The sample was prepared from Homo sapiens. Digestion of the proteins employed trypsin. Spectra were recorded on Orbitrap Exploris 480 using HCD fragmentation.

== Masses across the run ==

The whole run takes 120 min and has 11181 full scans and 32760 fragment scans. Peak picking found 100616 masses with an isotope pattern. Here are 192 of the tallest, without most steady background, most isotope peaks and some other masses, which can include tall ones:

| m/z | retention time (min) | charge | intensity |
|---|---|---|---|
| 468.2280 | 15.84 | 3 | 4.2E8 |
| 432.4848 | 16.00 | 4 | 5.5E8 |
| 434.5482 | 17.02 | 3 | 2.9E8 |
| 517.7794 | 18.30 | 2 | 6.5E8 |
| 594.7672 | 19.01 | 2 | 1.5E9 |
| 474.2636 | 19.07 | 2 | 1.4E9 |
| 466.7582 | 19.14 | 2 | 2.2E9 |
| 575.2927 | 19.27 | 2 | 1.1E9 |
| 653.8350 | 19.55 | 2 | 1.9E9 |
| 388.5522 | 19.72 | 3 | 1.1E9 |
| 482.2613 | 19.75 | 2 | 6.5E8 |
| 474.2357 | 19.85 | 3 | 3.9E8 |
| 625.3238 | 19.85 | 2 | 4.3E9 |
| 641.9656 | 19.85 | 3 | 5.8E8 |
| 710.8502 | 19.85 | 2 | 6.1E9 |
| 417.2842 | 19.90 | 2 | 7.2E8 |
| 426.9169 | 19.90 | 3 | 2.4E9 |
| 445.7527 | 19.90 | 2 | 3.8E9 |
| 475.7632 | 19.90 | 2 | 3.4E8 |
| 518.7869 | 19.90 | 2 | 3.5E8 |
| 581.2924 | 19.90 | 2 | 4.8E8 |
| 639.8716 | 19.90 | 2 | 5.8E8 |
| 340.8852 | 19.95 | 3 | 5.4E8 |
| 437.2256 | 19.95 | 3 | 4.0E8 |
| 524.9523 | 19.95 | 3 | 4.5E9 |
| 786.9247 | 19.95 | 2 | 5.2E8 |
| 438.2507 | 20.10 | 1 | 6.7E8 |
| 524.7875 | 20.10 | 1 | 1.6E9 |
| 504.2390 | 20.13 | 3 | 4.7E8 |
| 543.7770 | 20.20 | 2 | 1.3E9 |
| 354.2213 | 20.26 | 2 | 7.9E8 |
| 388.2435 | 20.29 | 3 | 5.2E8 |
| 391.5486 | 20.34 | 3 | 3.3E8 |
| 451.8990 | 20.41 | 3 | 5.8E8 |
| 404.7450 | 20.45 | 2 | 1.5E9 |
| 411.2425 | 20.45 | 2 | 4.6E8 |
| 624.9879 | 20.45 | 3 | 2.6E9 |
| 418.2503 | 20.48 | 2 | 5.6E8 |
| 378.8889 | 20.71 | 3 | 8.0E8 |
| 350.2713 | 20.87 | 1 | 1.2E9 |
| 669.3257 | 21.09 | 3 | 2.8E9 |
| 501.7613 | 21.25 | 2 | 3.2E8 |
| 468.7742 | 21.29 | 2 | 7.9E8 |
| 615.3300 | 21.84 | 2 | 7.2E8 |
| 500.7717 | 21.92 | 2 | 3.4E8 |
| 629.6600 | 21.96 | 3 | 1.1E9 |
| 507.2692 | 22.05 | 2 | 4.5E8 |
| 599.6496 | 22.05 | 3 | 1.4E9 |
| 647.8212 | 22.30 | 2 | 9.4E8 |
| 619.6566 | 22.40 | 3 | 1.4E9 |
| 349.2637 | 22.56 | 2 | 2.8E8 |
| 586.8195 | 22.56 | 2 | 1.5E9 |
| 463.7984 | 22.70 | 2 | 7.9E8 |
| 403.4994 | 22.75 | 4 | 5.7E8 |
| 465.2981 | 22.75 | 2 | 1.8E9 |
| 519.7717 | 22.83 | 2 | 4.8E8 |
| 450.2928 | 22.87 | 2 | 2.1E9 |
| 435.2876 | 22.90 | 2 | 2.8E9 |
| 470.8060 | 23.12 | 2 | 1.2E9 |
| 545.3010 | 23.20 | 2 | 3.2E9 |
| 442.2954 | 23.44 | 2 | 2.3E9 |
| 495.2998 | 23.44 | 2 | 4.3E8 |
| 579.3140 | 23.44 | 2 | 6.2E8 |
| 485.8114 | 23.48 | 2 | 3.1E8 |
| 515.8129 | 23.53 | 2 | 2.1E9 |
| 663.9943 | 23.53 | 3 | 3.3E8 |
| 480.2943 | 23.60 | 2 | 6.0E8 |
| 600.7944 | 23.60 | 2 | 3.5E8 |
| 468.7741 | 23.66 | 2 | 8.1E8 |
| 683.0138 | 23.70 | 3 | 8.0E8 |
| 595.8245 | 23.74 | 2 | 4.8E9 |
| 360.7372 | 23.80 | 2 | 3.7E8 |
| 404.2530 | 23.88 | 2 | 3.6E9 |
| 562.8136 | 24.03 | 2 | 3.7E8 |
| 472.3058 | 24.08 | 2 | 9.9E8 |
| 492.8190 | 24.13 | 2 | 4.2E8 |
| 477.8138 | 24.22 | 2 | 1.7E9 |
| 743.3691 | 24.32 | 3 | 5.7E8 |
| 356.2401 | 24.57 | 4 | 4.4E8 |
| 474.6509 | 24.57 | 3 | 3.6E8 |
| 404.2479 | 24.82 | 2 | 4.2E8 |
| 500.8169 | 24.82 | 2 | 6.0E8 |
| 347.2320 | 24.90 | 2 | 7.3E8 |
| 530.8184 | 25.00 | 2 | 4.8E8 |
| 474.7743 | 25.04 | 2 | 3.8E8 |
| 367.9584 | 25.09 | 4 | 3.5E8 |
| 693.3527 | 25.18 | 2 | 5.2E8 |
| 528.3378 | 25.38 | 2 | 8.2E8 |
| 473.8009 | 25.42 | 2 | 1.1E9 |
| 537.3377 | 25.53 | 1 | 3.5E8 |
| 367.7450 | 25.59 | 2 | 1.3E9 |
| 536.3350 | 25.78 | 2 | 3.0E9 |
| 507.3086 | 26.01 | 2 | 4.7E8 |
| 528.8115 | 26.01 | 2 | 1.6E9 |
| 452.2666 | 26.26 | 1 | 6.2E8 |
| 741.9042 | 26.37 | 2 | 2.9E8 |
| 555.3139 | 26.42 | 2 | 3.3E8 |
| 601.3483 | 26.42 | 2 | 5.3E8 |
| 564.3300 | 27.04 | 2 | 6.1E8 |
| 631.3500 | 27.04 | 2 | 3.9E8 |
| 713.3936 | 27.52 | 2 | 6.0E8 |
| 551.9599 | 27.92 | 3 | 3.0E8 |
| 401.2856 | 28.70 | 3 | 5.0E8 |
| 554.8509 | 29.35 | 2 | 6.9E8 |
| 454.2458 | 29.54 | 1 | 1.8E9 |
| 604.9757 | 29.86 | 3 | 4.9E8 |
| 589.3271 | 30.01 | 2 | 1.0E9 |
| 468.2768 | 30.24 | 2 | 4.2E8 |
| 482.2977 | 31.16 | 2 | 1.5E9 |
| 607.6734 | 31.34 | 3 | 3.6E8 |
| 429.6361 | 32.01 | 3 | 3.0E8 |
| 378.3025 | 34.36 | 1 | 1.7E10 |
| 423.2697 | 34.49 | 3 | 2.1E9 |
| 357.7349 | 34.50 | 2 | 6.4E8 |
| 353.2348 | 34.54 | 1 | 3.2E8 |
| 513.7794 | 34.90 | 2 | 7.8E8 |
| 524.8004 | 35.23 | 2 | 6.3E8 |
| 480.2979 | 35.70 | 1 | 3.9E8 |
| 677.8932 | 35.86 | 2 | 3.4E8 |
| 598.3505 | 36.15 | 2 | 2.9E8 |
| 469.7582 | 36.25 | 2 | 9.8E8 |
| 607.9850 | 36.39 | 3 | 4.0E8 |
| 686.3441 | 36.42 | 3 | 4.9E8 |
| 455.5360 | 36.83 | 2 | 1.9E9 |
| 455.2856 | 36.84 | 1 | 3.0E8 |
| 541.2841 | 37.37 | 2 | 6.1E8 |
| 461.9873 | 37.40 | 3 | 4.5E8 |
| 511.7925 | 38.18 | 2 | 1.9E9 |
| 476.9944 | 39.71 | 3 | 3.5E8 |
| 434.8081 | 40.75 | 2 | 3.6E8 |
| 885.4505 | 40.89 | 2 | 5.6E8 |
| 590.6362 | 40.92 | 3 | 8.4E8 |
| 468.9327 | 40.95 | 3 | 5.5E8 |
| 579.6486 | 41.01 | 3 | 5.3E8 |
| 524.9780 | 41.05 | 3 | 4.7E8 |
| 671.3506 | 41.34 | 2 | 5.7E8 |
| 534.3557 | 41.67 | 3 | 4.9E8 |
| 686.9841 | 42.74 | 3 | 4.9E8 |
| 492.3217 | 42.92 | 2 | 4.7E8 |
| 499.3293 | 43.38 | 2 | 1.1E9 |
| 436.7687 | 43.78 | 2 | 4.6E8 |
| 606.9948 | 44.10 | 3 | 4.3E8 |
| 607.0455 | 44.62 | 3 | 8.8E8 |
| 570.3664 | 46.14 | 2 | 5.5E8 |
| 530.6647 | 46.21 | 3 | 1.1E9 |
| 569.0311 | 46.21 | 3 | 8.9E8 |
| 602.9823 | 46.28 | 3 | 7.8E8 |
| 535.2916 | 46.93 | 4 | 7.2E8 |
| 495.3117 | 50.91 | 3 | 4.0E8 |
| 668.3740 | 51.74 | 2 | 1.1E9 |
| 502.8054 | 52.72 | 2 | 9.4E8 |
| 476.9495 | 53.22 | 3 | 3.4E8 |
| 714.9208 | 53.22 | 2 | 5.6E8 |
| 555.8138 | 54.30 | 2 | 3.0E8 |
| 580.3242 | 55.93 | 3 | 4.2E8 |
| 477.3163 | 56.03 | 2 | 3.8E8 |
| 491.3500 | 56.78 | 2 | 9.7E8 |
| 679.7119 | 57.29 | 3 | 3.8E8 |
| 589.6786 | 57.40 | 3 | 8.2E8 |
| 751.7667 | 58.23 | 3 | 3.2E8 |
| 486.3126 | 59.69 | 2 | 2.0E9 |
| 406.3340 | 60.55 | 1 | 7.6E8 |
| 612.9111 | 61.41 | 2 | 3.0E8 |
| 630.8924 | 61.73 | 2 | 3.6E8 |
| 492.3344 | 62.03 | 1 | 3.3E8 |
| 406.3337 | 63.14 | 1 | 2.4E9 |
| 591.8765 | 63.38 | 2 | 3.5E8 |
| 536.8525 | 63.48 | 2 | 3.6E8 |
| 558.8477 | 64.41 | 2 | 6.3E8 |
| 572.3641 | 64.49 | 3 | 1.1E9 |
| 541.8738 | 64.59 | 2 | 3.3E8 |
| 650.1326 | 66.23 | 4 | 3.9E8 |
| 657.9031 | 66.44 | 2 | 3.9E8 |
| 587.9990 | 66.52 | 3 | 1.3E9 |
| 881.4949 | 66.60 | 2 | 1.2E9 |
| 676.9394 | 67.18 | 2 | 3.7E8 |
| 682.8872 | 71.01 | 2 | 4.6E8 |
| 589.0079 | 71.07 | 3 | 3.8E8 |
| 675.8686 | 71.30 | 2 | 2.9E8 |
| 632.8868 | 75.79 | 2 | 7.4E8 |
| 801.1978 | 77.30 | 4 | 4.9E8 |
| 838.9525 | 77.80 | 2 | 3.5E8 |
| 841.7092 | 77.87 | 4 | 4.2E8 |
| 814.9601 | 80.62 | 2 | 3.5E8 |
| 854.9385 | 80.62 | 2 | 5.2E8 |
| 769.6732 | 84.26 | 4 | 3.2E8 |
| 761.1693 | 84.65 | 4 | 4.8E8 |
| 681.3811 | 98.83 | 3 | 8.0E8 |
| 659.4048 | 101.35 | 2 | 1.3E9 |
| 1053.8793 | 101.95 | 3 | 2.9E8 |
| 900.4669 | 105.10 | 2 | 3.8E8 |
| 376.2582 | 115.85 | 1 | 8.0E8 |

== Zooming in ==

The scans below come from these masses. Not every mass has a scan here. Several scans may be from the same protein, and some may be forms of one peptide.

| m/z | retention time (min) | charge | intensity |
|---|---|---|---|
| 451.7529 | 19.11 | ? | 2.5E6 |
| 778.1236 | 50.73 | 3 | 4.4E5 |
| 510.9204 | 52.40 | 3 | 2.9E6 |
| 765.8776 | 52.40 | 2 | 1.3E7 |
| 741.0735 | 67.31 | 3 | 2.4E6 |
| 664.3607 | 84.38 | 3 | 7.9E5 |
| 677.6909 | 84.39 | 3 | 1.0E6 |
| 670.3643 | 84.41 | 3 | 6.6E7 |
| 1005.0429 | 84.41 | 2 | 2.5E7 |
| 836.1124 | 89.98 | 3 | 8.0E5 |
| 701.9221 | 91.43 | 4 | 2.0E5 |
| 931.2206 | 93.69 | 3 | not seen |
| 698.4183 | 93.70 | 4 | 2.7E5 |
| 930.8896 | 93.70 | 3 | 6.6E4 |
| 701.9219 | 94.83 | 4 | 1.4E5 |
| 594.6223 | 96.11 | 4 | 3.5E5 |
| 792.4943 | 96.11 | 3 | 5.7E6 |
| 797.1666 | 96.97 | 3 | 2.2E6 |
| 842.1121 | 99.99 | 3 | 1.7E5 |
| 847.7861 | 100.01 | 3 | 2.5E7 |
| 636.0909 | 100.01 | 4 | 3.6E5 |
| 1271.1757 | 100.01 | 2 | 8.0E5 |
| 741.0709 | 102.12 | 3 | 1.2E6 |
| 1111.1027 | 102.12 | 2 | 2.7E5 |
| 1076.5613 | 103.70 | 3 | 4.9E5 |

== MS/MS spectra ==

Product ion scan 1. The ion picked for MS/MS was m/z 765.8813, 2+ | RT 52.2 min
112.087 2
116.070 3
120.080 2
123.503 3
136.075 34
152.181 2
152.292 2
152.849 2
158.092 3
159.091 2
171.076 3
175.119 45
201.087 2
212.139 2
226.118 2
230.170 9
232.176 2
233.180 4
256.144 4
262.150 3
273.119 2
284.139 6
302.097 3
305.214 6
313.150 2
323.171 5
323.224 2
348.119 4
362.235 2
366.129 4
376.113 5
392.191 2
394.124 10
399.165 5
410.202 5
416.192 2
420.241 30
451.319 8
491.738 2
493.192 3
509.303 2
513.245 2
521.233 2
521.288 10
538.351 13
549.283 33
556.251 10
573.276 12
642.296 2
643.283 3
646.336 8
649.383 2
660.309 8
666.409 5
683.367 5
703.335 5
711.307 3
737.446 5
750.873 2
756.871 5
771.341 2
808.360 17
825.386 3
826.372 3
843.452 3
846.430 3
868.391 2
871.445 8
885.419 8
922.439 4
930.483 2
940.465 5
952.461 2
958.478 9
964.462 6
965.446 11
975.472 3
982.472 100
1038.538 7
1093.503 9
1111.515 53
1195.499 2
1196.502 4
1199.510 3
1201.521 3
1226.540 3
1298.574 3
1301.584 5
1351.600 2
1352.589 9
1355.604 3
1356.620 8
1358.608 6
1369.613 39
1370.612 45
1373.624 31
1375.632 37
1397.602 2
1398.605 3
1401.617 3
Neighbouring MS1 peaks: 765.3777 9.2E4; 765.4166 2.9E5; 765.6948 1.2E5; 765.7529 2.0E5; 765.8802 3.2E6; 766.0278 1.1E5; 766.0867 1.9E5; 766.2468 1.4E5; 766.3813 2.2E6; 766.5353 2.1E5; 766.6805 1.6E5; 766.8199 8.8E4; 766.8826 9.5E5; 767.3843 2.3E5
Labelled peaks: y1+ 175.119; y4+ 573.276; y5+ 660.309; y7+ 885.419; y8+ 982.472; y8++ 491.738; y9+ 1111.515; b1+ 420.241; b2+ 549.283; b3+ 646.336; b5+ 871.445; b6+ 958.478; y1-NH3+ 158.092; y2-NH3+ 273.119; y4-NH3+ 556.251; y5-H2O+ 642.296; y5-NH3+ 643.283; y6-NH3+ 771.341; y7-NH3+ 868.391; y8-H2O+ 964.462; y8-NH3+ 965.446; y9-H2O+ 1093.503; b6-H2O+ 940.465; a2+ 521.288; a5+ 843.452; a6+ 930.483; precursor-H2O++ 756.871; PQ internal 226.118; PW-CO internal 256.144; PW internal 284.139; PQS internal 313.150; PPQ internal 323.171; PWD internal 399.165; PPQS internal 410.202; PQSPWD internal 711.307; R-NH3 immonium 112.087; W immonium 159.091; cleaved tag 305.214
Candidate: [+304.2071]-DEPPQSPWDR (very strong, 99%)
Protein: Apolipoprotein A-I (APOA1, P02647)

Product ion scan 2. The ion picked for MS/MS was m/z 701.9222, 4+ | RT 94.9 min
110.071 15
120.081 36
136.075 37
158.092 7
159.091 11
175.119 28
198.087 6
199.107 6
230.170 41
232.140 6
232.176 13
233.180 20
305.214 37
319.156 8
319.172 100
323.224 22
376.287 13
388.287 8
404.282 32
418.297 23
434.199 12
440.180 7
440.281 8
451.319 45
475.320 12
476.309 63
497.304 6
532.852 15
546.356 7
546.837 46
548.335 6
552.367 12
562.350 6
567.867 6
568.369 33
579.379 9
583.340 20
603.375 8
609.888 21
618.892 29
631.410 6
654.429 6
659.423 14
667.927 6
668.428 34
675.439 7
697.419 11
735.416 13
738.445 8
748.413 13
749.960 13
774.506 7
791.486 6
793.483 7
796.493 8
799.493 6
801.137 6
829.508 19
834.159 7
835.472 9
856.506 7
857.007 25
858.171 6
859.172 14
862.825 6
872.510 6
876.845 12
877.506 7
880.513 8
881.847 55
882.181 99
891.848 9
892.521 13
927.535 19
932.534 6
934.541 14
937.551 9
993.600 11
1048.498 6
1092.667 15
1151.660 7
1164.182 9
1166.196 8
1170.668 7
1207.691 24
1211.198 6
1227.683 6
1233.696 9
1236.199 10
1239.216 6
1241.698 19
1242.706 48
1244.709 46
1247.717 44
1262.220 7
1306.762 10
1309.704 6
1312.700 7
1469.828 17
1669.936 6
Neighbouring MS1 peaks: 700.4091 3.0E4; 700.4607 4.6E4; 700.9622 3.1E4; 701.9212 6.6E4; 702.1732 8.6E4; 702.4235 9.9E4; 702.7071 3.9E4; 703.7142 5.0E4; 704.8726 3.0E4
Labelled peaks: none made
Candidate: no peptide assigned

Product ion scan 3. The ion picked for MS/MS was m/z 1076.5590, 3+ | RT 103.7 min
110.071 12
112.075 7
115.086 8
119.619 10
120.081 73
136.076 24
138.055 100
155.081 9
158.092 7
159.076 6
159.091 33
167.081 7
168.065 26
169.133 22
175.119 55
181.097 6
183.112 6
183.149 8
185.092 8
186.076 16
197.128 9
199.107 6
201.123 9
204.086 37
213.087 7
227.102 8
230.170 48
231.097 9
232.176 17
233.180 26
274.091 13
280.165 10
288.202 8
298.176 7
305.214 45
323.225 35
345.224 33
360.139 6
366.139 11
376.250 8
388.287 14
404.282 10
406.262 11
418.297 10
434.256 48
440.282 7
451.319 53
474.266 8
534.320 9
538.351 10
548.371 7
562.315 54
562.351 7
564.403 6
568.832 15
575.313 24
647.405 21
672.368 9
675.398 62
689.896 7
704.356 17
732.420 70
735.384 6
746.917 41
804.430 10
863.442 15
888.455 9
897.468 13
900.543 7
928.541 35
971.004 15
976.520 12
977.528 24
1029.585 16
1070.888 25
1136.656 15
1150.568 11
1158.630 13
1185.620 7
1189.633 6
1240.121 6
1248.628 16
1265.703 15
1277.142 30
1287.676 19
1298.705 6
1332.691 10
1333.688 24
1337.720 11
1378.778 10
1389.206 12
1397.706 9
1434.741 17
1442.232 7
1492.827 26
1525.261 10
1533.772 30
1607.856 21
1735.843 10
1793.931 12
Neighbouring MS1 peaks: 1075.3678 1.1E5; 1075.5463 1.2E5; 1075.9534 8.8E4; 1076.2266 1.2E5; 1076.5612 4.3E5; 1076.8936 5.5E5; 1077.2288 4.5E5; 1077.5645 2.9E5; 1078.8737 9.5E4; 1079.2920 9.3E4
Labelled peaks: y1+ 175.119; y2+ 288.202; y3+ 345.224; y4+ 474.266; y5+ 575.313; y6+ 704.356; y7+ 1136.656; y7++ 568.832; y8+ 1265.703; y9+ 1378.778; y9++ 689.896; y10+ 1492.827; y10++ 746.917; y11+ 1607.856; y11++ 804.430; y12+ 1793.931; y12++ 897.468; y13++ 971.004; y16++ 1150.568; y18++ 1248.628; y19++ 1277.142; y20++ 1333.688; y21++ 1397.706; b1+ 434.256; b2+ 562.315; b3+ 675.398; b4+ 732.420; b6+ 928.541; b7+ 1029.585; b8+ 1158.630; b9+ 1287.676; b10+ 1434.741; b12+ 1735.843; b19++ 1442.232; y1-NH3+ 158.092; y18-NH3++ 1240.121; y21-NH3++ 1389.206; a1+ 406.262; a2+ 534.320; a3+ 647.405; a6+ 900.543; precursor-NH3+++ 1070.888; GP internal 155.081; PV-CO internal 169.133; VT-H2O internal 183.112; PV internal 197.128; VT internal 201.123; TQ[+0.9840]-H2O internal 213.087; TQ[+0.9840] internal 231.097; PVT-H2O internal 280.165; PVT internal 298.176; TQ[+0.9840]E internal 360.139; EK[+304.2071] internal 562.351; F immonium 120.081; W immonium 159.091; cleaved tag 305.214
Candidate: [+304.2071]-EQLGPVTQ[+0.9840]EFWDNLEK[+304.2071]ETEGLR (very strong, 99%)
Protein: Apolipoprotein A-I (APOA1, P02647)

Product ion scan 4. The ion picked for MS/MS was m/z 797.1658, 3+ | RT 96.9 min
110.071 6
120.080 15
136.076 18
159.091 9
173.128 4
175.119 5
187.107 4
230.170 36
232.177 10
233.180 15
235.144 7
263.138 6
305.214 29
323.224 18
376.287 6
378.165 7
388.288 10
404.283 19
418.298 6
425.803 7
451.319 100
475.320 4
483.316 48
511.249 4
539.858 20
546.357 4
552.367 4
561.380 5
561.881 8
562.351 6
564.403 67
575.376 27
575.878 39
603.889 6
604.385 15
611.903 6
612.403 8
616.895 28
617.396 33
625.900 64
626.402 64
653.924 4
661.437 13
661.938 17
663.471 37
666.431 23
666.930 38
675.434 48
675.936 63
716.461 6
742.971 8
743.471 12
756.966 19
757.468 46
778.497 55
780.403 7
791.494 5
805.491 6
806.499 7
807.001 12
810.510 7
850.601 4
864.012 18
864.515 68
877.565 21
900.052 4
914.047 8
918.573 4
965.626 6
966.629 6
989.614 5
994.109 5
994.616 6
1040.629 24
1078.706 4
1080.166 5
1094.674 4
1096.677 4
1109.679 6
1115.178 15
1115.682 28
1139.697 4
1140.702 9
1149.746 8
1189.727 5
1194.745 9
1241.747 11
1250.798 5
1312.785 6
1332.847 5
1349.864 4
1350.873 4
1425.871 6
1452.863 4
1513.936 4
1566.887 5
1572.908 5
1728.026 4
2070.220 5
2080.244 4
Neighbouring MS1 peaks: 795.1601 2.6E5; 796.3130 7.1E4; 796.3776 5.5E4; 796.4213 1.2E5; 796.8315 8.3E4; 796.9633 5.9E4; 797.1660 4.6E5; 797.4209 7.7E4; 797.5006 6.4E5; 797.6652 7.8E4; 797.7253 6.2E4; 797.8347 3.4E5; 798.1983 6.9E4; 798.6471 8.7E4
Labelled peaks: none made
Candidate: unassigned

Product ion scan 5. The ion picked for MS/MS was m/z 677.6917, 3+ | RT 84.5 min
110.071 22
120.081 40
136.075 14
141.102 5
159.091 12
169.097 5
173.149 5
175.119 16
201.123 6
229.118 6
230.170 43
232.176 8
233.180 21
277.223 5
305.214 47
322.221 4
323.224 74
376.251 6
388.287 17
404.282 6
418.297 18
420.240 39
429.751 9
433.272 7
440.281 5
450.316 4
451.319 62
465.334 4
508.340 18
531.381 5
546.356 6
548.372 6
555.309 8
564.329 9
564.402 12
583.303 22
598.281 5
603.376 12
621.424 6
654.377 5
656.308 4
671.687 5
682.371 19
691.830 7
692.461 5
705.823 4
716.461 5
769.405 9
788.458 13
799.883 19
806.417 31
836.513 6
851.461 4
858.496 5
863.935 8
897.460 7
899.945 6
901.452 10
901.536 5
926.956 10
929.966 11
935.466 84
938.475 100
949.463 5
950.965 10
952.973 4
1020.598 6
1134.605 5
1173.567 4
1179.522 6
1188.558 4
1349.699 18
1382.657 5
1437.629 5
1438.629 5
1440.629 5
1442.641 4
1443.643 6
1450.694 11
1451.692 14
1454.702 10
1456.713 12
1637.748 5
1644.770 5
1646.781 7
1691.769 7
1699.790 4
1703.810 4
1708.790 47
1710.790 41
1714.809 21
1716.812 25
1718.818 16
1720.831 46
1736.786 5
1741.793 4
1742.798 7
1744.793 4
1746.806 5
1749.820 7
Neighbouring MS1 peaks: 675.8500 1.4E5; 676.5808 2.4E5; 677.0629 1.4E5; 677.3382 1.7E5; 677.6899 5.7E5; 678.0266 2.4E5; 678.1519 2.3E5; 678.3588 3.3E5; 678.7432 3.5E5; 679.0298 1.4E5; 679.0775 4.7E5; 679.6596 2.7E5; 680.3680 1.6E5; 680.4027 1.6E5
Labelled peaks: none made
Candidate: unidentified

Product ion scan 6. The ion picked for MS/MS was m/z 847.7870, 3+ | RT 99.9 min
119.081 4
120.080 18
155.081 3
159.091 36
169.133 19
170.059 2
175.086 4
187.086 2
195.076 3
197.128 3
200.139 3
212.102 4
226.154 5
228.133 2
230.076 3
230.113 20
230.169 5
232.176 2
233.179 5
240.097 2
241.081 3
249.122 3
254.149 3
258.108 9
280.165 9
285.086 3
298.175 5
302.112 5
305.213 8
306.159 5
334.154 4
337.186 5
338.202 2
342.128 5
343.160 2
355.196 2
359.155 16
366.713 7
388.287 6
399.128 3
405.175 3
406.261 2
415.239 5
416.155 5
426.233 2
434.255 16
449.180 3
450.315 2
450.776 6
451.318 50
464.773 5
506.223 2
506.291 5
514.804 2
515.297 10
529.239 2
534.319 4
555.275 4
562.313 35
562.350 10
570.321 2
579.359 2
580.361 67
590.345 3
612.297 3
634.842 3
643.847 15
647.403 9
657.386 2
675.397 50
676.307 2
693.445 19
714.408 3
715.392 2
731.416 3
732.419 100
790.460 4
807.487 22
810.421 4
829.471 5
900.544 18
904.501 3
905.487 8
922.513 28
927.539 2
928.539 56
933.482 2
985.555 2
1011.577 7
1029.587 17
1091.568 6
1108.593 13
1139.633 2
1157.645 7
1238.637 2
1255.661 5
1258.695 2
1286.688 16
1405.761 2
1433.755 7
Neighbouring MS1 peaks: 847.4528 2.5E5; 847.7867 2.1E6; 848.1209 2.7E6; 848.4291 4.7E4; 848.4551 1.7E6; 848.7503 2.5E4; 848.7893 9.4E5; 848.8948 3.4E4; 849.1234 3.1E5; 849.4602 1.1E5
Compared with scan 3, this peptide measures about 686.32 Da lighter. The peaks in common include scan 3's b1+, b2+, b3+, b4+, b6+ and b7+.
Labelled peaks: y1+ 451.318; y2+ 580.361; y3+ 693.445; y4+ 807.487; y5+ 922.513; y6+ 1108.593; y7+ 1255.661; b1+ 434.255; b2+ 562.313; b3+ 675.397; b4+ 732.419; b5+ 829.471; b6+ 928.539; b7+ 1029.587; b8+ 1157.645; b9+ 1286.688; b10+ 1433.755; y2-H2O+ 562.350; y4-NH3+ 790.460; y5-H2O+ 904.501; y6-NH3+ 1091.568; y7-NH3+ 1238.637; b3-H2O+ 657.386; b4-H2O+ 714.408; b4-NH3+ 715.392; b7-H2O+ 1011.577; b8-H2O+ 1139.633; a1+ 406.261; a2+ 534.319; a3+ 647.403; a6+ 900.544; a9+ 1258.695; a10+ 1405.761; GP internal 155.081; PV-CO internal 169.133; PV internal 197.128; NL-CO internal 200.139; TQ-H2O internal 212.102; NL internal 228.133; DN internal 230.076; TQ internal 230.113; QE-H2O internal 240.097; GPV internal 254.149; QE internal 258.108; PVT-H2O internal 280.165; PVT internal 298.175; WD internal 302.112; FW-CO internal 306.159; FW internal 334.154; DNL internal 343.160; GPVT internal 355.196; TQE internal 359.155; QEF internal 405.175; WDN internal 416.155; PVTQ internal 426.233; FWD internal 449.180; TQEF internal 506.223; WDNL internal 529.239; PVTQE internal 555.275; F immonium 120.080; W immonium 159.091; cleaved tag 305.213
Candidate: [+304.2071]-EQLGPVTQEFWDNLEK[+304.2071] (very strong, 99%)
Protein: Apolipoprotein A-I (APOA1, P02647)

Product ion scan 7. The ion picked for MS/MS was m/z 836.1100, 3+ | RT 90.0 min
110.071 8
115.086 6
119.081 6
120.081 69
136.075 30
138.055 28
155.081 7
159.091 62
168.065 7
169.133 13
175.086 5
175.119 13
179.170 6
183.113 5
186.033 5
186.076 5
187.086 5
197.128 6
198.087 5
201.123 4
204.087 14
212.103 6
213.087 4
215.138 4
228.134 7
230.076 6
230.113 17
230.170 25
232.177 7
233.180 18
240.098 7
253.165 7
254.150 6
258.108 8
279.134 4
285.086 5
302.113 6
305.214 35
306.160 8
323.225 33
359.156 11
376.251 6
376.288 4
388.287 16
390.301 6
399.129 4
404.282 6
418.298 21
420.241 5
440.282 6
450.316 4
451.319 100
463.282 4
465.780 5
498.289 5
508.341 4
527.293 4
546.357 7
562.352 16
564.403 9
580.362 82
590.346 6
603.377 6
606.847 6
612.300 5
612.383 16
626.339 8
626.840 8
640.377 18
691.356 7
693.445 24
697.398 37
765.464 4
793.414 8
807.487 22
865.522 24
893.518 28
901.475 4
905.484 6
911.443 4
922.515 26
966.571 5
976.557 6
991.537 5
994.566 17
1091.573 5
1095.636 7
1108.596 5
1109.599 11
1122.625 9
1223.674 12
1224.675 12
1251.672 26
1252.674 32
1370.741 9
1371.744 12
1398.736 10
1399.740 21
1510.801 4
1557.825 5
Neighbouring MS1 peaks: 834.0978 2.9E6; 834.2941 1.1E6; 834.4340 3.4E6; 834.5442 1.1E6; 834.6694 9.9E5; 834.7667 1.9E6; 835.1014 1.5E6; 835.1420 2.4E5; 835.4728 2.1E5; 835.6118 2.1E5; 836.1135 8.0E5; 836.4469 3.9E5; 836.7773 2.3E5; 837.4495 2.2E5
Relative to scan 6, this peptide measures about 35.03 Da lighter. Recurring here: scan 6's y1+, y2+, y3+, y4+, y5+ and y6+. Shifted by that mass: scan 6's b2+ to 527.293 (b4+ here), b3+ to 640.377 (b5+ here), b4+ to 697.398 (b6+ here), b6+ to 893.518 (b8+ here), b7+ to 994.566 (b9+ here).
Labelled peaks: y1+ 451.319; y2+ 580.362; y3+ 693.445; y4+ 807.487; y5+ 922.515; y6+ 1108.596; b4+ 527.293; b5+ 640.377; b6+ 697.398; b8+ 893.518; b9+ 994.566; b10+ 1122.625; b11+ 1251.672; b11++ 626.339; b12+ 1398.736; y2-H2O+ 562.352; y6-NH3+ 1091.573; b2-NH3+ 253.165; b9-H2O+ 976.557; b12-NH3++ 691.356; a5+ 612.383; a8+ 865.522; a9+ 966.571; a11+ 1223.674; a12+ 1370.741; GP internal 155.081; PV-CO internal 169.133; VT-H2O internal 183.113; PV internal 197.128; VT internal 201.123; TQ-H2O internal 212.103; NL internal 228.134; DN internal 230.076; TQ internal 230.113; EQ-H2O internal 240.098; GPV internal 254.150; EQ internal 258.108; WD internal 302.113; TQE internal 359.156; F immonium 120.081; W immonium 159.091; cleaved tag 305.214; b11++ 13C 626.840; a11+ 13C 1224.675; b11+ 13C 1252.674; a12+ 13C 1371.744
Candidate: LREQLGPVTQEFWDNLEK[+304.2071] (very strong, 99%)
Protein: Apolipoprotein A-I (APOA1, P02647)

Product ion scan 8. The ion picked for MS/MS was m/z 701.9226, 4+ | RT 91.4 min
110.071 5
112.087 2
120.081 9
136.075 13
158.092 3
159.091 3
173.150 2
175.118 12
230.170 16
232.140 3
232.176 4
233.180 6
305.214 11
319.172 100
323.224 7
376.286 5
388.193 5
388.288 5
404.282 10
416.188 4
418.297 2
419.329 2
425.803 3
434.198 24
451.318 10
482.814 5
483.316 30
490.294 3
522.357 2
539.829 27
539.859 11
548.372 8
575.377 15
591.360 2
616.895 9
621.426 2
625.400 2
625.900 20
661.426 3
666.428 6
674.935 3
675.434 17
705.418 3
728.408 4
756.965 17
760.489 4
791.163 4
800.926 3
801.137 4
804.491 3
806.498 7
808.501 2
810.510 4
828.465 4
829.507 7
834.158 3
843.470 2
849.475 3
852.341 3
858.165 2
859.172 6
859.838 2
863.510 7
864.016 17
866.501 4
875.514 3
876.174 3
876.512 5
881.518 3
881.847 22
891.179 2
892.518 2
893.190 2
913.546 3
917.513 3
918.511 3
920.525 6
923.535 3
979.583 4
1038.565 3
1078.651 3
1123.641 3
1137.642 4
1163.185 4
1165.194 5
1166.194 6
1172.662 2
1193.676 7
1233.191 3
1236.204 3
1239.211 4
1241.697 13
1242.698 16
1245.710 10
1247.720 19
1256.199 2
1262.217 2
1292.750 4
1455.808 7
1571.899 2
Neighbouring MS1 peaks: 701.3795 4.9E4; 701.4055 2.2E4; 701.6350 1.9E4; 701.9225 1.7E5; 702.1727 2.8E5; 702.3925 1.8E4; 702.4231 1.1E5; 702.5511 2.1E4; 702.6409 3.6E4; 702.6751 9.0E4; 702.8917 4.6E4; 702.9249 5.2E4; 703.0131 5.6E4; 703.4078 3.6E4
Labelled peaks: none made
Candidate: unidentified

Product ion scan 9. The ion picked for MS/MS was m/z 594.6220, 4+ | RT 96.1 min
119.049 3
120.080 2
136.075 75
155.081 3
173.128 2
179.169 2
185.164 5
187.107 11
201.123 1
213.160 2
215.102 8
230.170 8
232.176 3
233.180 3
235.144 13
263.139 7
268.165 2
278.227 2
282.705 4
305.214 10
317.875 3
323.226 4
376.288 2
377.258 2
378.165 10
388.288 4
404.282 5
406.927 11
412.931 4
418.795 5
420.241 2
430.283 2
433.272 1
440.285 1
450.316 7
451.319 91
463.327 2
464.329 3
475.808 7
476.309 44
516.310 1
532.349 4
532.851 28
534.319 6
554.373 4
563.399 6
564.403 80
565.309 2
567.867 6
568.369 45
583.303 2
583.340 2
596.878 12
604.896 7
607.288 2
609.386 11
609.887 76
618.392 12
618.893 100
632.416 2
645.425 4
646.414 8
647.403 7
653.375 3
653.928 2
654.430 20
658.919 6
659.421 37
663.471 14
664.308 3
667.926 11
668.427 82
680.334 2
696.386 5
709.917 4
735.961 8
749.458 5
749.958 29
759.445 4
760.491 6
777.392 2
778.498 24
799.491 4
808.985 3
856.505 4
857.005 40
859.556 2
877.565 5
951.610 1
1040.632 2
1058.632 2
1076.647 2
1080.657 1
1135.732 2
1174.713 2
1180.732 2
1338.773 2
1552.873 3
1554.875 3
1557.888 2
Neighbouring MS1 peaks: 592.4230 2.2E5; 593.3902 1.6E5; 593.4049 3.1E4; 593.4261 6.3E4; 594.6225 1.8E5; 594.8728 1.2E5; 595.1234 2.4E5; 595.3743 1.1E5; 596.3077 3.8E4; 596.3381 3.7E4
Labelled peaks: y1+ 451.319; y2+ 564.403; y2++ 282.705; y3+ 663.471; y4+ 778.498; y5+ 877.565; y6+ 1040.632; b1+ 404.282; b2++ 418.795; b3+ 951.610; b3++ 476.309; b4++ 532.851; b5+ 1135.732; b5++ 568.369; b6++ 618.893; b7++ 668.427; b8++ 749.958; b9++ 799.491; b10++ 857.005; y4-H2O+ 760.491; y5-H2O+ 859.556; y5-H2O++ 430.283; b6-H2O++ 609.887; b7-H2O++ 659.421; a1+ 376.288; TV-CO internal 173.128; VL-CO internal 185.164; VD-CO internal 187.107; TV internal 201.123; VL internal 213.160; VD internal 215.102; VY-CO internal 235.144; VY internal 263.139; YVD internal 378.165; Y immonium 136.075; cleaved tag 305.214
Candidate: [+304.2071]-VK[+304.2071]DLATVYVDVLK[+304.2071] (very strong, 99%)
Protein: Apolipoprotein A-I (APOA1, P02647)

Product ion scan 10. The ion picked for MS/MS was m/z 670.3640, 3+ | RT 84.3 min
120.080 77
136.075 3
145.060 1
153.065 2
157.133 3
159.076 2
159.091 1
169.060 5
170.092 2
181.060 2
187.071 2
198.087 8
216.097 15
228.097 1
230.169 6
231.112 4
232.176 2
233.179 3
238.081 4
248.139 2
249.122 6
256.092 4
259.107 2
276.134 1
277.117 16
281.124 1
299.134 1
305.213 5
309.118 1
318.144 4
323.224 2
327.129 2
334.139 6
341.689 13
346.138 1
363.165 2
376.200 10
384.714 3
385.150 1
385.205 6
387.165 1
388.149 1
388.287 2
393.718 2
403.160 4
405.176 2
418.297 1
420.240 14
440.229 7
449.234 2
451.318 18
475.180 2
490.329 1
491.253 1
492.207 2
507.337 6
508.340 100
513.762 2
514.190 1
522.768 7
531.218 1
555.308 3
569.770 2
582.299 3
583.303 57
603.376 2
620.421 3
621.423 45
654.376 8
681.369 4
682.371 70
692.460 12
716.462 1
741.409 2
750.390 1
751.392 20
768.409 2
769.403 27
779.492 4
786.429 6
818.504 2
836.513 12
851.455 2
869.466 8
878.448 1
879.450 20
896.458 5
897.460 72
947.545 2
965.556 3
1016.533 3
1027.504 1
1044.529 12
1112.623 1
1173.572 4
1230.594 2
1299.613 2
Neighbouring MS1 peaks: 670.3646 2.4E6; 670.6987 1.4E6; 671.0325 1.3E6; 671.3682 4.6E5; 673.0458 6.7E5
Labelled peaks: y1+ 451.318; y2+ 508.340; y3+ 621.423; y4+ 692.460; y5+ 779.492; y6+ 836.513; y7+ 965.556; y8+ 1112.623; b1+ 420.240; b2+ 583.303; b3+ 682.371; b4+ 769.403; b5+ 897.460; b6+ 1044.529; b7+ 1173.572; b8+ 1230.594; y2-H2O+ 490.329; y6-H2O+ 818.504; y7-H2O+ 947.545; b4-H2O+ 751.392; b5-H2O+ 879.450; b6-NH3+ 1027.504; b9-H2O+ 1299.613; a2+ 555.308; a3+ 654.376; a4+ 741.409; a5+ 869.466; a6+ 1016.533; GS internal 145.060; SA internal 159.076; EG-H2O internal 169.060; EG internal 187.071; SQ-H2O internal 198.087; SQ internal 216.097; QF-CO internal 248.139; FE-CO internal 249.122; FE-H2O internal 259.107; QF internal 276.134; FE internal 277.117; FEG internal 334.139; SQF internal 363.165; QFE-H2O internal 387.165; QFE internal 405.176; SQFE internal 492.207; F immonium 120.080; Y immonium 136.075; cleaved tag 305.213
Candidate: [+304.2071]-DYVSQFEGSALGK[+304.2071] (very strong, 99%)
Protein: Apolipoprotein A-I (APOA1, P02647)

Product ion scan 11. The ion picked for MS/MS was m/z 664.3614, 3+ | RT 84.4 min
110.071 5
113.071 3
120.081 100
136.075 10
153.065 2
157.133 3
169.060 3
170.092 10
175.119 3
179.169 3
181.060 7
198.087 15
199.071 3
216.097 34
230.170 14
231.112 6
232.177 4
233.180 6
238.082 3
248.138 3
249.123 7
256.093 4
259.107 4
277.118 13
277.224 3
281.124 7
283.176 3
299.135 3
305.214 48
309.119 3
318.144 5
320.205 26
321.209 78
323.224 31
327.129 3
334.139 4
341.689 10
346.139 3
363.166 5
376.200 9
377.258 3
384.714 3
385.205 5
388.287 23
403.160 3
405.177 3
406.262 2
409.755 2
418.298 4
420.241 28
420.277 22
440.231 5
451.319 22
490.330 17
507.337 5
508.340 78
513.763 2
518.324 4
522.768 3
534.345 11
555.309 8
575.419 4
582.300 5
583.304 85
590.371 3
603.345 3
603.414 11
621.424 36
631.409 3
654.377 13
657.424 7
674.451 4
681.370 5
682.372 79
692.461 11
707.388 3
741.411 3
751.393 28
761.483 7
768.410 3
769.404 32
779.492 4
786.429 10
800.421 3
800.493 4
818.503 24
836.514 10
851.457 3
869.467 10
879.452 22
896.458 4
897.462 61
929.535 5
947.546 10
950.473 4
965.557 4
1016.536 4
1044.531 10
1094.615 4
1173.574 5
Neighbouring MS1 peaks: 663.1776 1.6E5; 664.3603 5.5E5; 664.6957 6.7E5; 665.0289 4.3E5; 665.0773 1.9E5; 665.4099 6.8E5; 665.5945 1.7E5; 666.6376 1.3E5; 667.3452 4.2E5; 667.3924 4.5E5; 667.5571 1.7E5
Compared with scan 10, this peptide measures about 18.01 Da lighter. Shared peaks include that scan's b4+, b5+, b6+, b7+, y1+, y2+, y3+ and y4+. Moved by the same mass: scan 10's y5+ to 761.483, y6+ to 818.503, y7+ to 947.546, y8+ to 1094.615.
Labelled peaks: y1+ 451.319; y2+ 508.340; y3+ 621.424; y4+ 692.461; y5+ 761.483; y6+ 818.503; y6++ 409.755; y7+ 947.546; y8+ 1094.615; y12++ 786.429; b1+ 420.241; b2+ 583.304; b3+ 682.372; b4+ 769.404; b5+ 897.462; b6+ 1044.531; b7+ 1173.574; y2-H2O+ 490.330; y3-H2O+ 603.414; y4-H2O+ 674.451; y6-H2O+ 800.493; y7-H2O+ 929.535; b4-H2O+ 751.393; b5-H2O+ 879.452; a2+ 555.309; a3+ 654.377; a4+ 741.411; a5+ 869.467; a6+ 1016.536; GS[-18.0106]A internal 198.087; SQ internal 216.097; EGS[-18.0106]-H2O internal 238.082; FE-CO internal 249.123; EGS[-18.0106] internal 256.093; FE-H2O internal 259.107; FE internal 277.118; EGS[-18.0106]A internal 327.129; FEG internal 334.139; SQF internal 363.166; FEGS[-18.0106] internal 403.160; QFE internal 405.177; F immonium 120.081; Y immonium 136.075; cleaved tag 305.214
Candidate: [+304.2071]-DYVSQFEGS[-18.0106]ALGK[+304.2071] (strong, 85%) or none of these (very weak, 15%)
Protein: Apolipoprotein A-I (APOA1, P02647)

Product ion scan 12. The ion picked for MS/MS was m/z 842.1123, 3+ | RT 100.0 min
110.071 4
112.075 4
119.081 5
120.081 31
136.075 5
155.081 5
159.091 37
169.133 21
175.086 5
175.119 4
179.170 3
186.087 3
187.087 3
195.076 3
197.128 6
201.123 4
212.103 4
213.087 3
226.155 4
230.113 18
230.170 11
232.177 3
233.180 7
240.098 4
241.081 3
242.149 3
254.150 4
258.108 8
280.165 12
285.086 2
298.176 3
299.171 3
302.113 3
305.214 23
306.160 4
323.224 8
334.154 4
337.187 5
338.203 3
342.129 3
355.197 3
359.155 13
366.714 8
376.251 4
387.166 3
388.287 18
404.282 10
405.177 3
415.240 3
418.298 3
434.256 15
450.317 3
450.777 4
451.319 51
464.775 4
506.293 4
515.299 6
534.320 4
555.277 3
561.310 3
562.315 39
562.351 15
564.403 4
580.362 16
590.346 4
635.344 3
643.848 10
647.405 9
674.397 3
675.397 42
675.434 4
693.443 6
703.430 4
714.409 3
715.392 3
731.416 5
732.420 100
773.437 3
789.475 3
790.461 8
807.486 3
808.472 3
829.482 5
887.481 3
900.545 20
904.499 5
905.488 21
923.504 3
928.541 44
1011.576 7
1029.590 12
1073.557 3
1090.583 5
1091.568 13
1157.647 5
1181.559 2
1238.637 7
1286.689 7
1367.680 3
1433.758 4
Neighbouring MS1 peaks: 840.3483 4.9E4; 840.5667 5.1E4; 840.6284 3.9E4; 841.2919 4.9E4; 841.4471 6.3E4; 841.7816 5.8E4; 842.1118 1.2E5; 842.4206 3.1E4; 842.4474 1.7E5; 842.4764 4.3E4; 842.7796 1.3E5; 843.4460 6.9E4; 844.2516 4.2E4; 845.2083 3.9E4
Against scan 6, this peptide measures about 17.02 Da lighter. The peaks in common include scan 6's b6+, b7+, b8+, b9+, b10+, y1+, y2+ and y3+. Moved by the same mass: that scan's y4+ to 790.461, y5+ to 905.488, y6+ to 1091.568, y7+ to 1238.637.
Labelled peaks: y1+ 451.319; y2+ 580.362; y3+ 693.443; y4+ 790.461; y5+ 905.488; y6+ 1091.568; y7+ 1238.637; y8+ 1367.680; b1+ 434.256; b2+ 562.315; b3+ 675.397; b4+ 732.420; b6+ 928.541; b7+ 1029.590; b8+ 1157.647; b9+ 1286.689; b10+ 1433.758; y2-H2O+ 562.351; y3-H2O+ 675.434; y4-NH3+ 773.437; y5-H2O+ 887.481; y6-H2O+ 1073.557; b4-H2O+ 714.409; b4-NH3+ 715.392; b7-H2O+ 1011.576; a2+ 534.320; a3+ 647.405; a6+ 900.545; GP internal 155.081; PV-CO internal 169.133; PV internal 197.128; VT internal 201.123; TQ-H2O internal 212.103; TQ internal 230.113; QE-H2O internal 240.098; QL internal 242.149; GPV internal 254.150; QE internal 258.108; PVT-H2O internal 280.165; PVT internal 298.176; QLG internal 299.171; WD internal 302.113; FW-CO internal 306.160; FW internal 334.154; GPVT internal 355.197; TQE internal 359.155; QEF-H2O internal 387.166; QEF internal 405.177; PVTQE internal 555.277; F immonium 120.081; W immonium 159.091; cleaved tag 305.214
Candidate: [+304.2071]-EQLGPVTQEFWDN[-17.0265]LEK[+304.2071] (moderate, 70%) or none of these (very weak, 30%)
Protein: Apolipoprotein A-I (APOA1, P02647), if the peptide is right

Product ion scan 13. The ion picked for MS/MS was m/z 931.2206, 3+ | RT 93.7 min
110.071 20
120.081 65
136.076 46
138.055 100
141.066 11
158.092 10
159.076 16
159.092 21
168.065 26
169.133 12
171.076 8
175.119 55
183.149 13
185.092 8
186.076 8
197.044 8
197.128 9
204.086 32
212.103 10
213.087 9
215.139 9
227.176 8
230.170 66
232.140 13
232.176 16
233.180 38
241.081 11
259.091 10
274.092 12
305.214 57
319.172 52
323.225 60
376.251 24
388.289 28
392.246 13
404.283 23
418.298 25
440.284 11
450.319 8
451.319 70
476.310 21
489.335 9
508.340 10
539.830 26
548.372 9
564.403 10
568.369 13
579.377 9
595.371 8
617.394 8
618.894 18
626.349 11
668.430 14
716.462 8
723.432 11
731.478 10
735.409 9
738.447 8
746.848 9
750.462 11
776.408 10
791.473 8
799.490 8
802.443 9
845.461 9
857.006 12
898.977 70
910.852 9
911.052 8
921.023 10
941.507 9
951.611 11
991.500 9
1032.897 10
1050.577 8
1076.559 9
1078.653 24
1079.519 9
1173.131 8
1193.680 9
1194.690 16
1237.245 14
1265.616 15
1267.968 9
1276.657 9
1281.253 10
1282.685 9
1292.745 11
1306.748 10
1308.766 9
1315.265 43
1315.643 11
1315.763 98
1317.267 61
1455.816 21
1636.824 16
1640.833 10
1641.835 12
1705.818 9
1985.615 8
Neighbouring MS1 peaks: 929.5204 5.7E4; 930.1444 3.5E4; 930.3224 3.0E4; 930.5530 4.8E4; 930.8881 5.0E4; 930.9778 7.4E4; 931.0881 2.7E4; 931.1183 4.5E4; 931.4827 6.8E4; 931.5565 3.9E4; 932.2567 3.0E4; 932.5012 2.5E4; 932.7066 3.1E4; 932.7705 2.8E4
Labelled peaks: y1+ 175.119; y2+ 232.140; y3+ 319.172; y7+ 1078.653; y7++ 539.830; y8+ 1193.680; y9+ 1292.745; y10+ 1455.816; b1+ 404.283; b3+ 951.611; b3++ 476.310; b5++ 568.369; b6++ 618.894; b7++ 668.430; b9++ 799.490; b10++ 857.006; b16++ 1308.766; y1-NH3+ 158.092; Y immonium 136.076; cleaved tag 305.214; y8+ 13C 1194.690
Candidate: [+304.2071]-VK[+304.2071]DLATVYVDVLK[+304.2071]DSGR selected as M+1 (very strong, 99%)
Protein: Apolipoprotein A-I (APOA1, P02647)

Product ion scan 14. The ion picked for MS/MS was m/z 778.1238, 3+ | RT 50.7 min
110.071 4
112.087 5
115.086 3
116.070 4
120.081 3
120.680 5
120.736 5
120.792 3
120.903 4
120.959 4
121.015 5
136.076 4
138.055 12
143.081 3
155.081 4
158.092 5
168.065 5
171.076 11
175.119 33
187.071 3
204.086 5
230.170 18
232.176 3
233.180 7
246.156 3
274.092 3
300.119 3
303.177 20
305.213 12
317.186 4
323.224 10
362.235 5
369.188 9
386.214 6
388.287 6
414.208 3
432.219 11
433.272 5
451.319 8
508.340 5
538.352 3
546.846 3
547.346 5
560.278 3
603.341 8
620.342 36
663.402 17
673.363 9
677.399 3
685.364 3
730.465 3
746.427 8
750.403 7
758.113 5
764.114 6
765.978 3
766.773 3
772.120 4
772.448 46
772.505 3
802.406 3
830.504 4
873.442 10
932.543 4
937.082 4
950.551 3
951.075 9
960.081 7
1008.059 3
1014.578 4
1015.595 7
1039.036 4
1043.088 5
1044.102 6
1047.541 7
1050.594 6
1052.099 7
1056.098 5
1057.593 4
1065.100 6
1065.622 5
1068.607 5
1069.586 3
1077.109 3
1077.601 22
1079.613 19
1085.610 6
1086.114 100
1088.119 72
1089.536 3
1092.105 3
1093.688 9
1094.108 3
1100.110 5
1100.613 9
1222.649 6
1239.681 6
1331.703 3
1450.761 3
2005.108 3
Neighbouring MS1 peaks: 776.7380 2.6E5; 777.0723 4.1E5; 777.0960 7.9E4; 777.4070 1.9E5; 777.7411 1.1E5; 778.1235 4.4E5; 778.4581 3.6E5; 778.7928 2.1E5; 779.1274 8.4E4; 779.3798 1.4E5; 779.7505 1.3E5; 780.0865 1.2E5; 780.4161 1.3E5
Labelled peaks: y1+ 175.119; y2+ 246.156; y3+ 303.177; y4+ 432.219; y5+ 560.278; y6+ 673.363; y7+ 802.406; y8+ 873.442; y11+ 1239.681; y11++ 620.342; y14++ 950.551; b1+ 433.272; b4+ 1093.688; b4++ 547.346; b7++ 730.465; b8++ 765.978; b9++ 830.504; b11++ 951.075; b12++ 1015.595; b13++ 1044.102; y1-NH3+ 158.092; y4-H2O+ 414.208; y11-NH3+ 1222.649; y13-NH3+ 1450.761; precursor-H2O+++ 772.120; precursor-NH3+++ 772.448; R-NH3 immonium 112.087; cleaved tag 305.213
Candidate: [+304.2071]-QK[+304.2071]VEPLRAELQEGAR (very strong, 99%)
Protein: Apolipoprotein A-I (APOA1, P02647)

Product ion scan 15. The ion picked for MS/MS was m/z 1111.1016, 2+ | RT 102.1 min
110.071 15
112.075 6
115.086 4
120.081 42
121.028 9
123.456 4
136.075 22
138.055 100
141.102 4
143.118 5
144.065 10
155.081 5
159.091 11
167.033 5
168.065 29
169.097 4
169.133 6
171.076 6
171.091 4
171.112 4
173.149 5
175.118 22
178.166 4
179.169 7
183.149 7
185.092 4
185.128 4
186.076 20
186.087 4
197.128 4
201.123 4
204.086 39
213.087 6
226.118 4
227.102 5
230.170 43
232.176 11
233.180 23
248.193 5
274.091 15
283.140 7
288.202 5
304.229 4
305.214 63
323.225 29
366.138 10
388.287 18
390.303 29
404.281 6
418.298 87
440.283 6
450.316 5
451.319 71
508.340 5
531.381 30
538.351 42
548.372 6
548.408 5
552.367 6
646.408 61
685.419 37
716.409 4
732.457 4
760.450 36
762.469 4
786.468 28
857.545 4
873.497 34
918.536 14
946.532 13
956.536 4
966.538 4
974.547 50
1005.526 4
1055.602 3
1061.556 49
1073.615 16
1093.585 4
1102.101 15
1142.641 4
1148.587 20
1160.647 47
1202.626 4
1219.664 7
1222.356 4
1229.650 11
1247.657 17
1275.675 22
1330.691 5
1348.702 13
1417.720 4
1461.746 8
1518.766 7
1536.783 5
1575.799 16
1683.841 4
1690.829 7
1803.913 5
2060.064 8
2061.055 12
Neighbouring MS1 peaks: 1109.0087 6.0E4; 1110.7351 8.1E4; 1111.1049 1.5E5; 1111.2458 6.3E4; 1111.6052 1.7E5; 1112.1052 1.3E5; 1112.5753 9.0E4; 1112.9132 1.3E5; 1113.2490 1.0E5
Labelled peaks: y1+ 451.319; y2+ 538.351; y3+ 685.419; y4+ 786.468; y5+ 873.497; y6+ 974.547; y7+ 1073.615; y8+ 1160.647; y9+ 1275.675; y10+ 1461.746; y11+ 1575.799; y12+ 1690.829; y13+ 1803.913; b1+ 418.298; b2+ 531.381; b3+ 646.408; b4+ 760.450; b5+ 946.532; b6+ 1061.556; b7+ 1148.587; b8+ 1247.657; b9+ 1348.702; b11+ 1536.783; b12+ 1683.841; y6-H2O+ 956.536; y7-H2O+ 1055.602; y8-H2O+ 1142.641; b8-H2O+ 1229.650; b9-H2O+ 1330.691; b10-H2O+ 1417.720; b11-H2O+ 1518.766; a1+ 390.303; a4+ 732.457; a5+ 918.536; a8+ 1219.664; precursor-H2O++ 1102.101; VT internal 201.123; F immonium 120.081; W immonium 159.091; cleaved tag 305.214
Candidate: [+304.2071]-LLDNWDSVTSTFSK[+304.2071] (very strong, 99%)
Protein: Apolipoprotein A-I (APOA1, P02647)

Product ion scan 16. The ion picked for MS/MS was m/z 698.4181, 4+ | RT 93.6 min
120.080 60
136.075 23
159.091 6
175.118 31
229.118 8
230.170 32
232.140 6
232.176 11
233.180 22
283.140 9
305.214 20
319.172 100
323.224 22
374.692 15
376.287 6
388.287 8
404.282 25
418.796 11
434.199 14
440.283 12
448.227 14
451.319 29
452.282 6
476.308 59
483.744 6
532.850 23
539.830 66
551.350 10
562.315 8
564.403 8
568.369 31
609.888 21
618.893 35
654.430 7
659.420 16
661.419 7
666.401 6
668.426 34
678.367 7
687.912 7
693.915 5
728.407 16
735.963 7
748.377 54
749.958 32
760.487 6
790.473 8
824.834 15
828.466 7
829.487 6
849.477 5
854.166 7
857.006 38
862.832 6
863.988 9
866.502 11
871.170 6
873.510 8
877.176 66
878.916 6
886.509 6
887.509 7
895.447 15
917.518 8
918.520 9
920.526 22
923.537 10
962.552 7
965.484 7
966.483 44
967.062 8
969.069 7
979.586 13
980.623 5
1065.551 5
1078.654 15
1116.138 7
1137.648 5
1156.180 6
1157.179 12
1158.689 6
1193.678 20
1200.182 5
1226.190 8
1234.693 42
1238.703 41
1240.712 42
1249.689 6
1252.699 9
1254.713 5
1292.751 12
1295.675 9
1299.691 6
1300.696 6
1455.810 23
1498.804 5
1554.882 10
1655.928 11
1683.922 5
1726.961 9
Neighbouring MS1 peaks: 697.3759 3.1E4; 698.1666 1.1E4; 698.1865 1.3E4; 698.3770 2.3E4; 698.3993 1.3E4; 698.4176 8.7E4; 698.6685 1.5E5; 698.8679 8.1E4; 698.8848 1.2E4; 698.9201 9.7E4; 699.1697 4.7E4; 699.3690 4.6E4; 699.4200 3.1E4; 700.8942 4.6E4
Against scan 9, this peptide measures about 415.18 Da heavier. Recurring here: that scan's b2++, b3++, b4++, b5++, b6++, b7++, b8++ and b10++. Moved by the same mass: that scan's y1+ to 866.502 (y5+ here), y2+ to 979.586 (y6+ here), y3+ to 1078.654 (y7+ here), y4+ to 1193.678 (y8+ here), y5+ to 1292.751 (y9+ here).
Labelled peaks: y1+ 175.118; y2+ 232.140; y3+ 319.172; y4+ 434.199; y5+ 866.502; y6+ 979.586; y7+ 1078.654; y7++ 539.830; y8+ 1193.678; y9+ 1292.751; y10+ 1455.810; y10++ 728.407; y11+ 1554.882; y12+ 1655.928; y12++ 828.466; y13+ 1726.961; y13++ 863.988; y14++ 920.526; b1+ 404.282; b2++ 418.796; b3++ 476.308; b4++ 532.850; b5++ 568.369; b6++ 618.893; b7++ 668.426; b8++ 749.958; b10++ 857.006; b14+++ 824.834; y5-NH3+ 849.477; y6-NH3+ 962.552; b6-H2O++ 609.888; b7-H2O++ 659.420; a1+ 376.287; precursor-H2O++++ 693.915; DL internal 229.118; K[+304.2071]DL internal 661.419; DVLK[+304.2071] internal 760.487; Y immonium 136.075; cleaved tag 305.214
Candidate: [+304.2071]-VK[+304.2071]DLATVYVDVLK[+304.2071]DSGR (very strong, 99%)
Protein: Apolipoprotein A-I (APOA1, P02647)

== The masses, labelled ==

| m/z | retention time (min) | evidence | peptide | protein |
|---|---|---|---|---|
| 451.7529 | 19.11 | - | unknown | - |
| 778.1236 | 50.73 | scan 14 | [+304.2071]-QK[+304.2071]VEPLRAELQEGAR | APOA1 |
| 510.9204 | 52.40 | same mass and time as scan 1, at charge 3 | [+304.2071]-DEPPQSPWDR | APOA1 |
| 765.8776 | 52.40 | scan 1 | [+304.2071]-DEPPQSPWDR | APOA1 |
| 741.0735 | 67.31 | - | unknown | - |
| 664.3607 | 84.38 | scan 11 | [+304.2071]-DYVSQFEGS[-18.0106]ALGK[+304.2071] | APOA1 |
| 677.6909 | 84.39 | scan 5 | unknown | - |
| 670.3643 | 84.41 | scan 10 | [+304.2071]-DYVSQFEGSALGK[+304.2071] | APOA1 |
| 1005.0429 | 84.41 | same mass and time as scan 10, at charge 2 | [+304.2071]-DYVSQFEGSALGK[+304.2071] | APOA1 |
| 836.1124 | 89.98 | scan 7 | LREQLGPVTQEFWDNLEK[+304.2071] | APOA1 |
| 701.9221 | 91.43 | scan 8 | unknown | - |
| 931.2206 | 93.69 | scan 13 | [+304.2071]-VK[+304.2071]DLATVYVDVLK[+304.2071]DSGR selected as M+1 | APOA1 |
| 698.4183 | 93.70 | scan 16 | [+304.2071]-VK[+304.2071]DLATVYVDVLK[+304.2071]DSGR | APOA1 |
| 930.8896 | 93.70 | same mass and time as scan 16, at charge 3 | [+304.2071]-VK[+304.2071]DLATVYVDVLK[+304.2071]DSGR | APOA1 |
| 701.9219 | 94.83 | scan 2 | unknown | - |
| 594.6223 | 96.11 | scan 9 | [+304.2071]-VK[+304.2071]DLATVYVDVLK[+304.2071] | APOA1 |
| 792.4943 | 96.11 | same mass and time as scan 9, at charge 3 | [+304.2071]-VK[+304.2071]DLATVYVDVLK[+304.2071] | APOA1 |
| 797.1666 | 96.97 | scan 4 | unknown | - |
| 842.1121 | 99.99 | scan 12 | [+304.2071]-EQLGPVTQEFWDN[-17.0265]LEK[+304.2071] (uncertain) | APOA1, if the peptide is right |
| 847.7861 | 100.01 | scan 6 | [+304.2071]-EQLGPVTQEFWDNLEK[+304.2071] | APOA1 |
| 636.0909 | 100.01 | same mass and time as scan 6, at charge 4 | [+304.2071]-EQLGPVTQEFWDNLEK[+304.2071] | APOA1 |
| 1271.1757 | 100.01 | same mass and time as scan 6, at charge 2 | [+304.2071]-EQLGPVTQEFWDNLEK[+304.2071] | APOA1 |
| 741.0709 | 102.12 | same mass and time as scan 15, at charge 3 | [+304.2071]-LLDNWDSVTSTFSK[+304.2071] | APOA1 |
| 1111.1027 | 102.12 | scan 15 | [+304.2071]-LLDNWDSVTSTFSK[+304.2071] | APOA1 |
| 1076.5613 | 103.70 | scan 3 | [+304.2071]-EQLGPVTQ[+0.9840]EFWDNLEK[+304.2071]ETEGLR | APOA1 |

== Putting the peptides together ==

- Scans 1, 3, 6, 7, 9, 10, 11, 13, 14, 15 and 16: 9 peptides of Apolipoprotein A-I (APOA1, P02647). These scans cover residues 25-64, 70-107 and 141-155 of its 267 residues. Scan 12 may belong here too.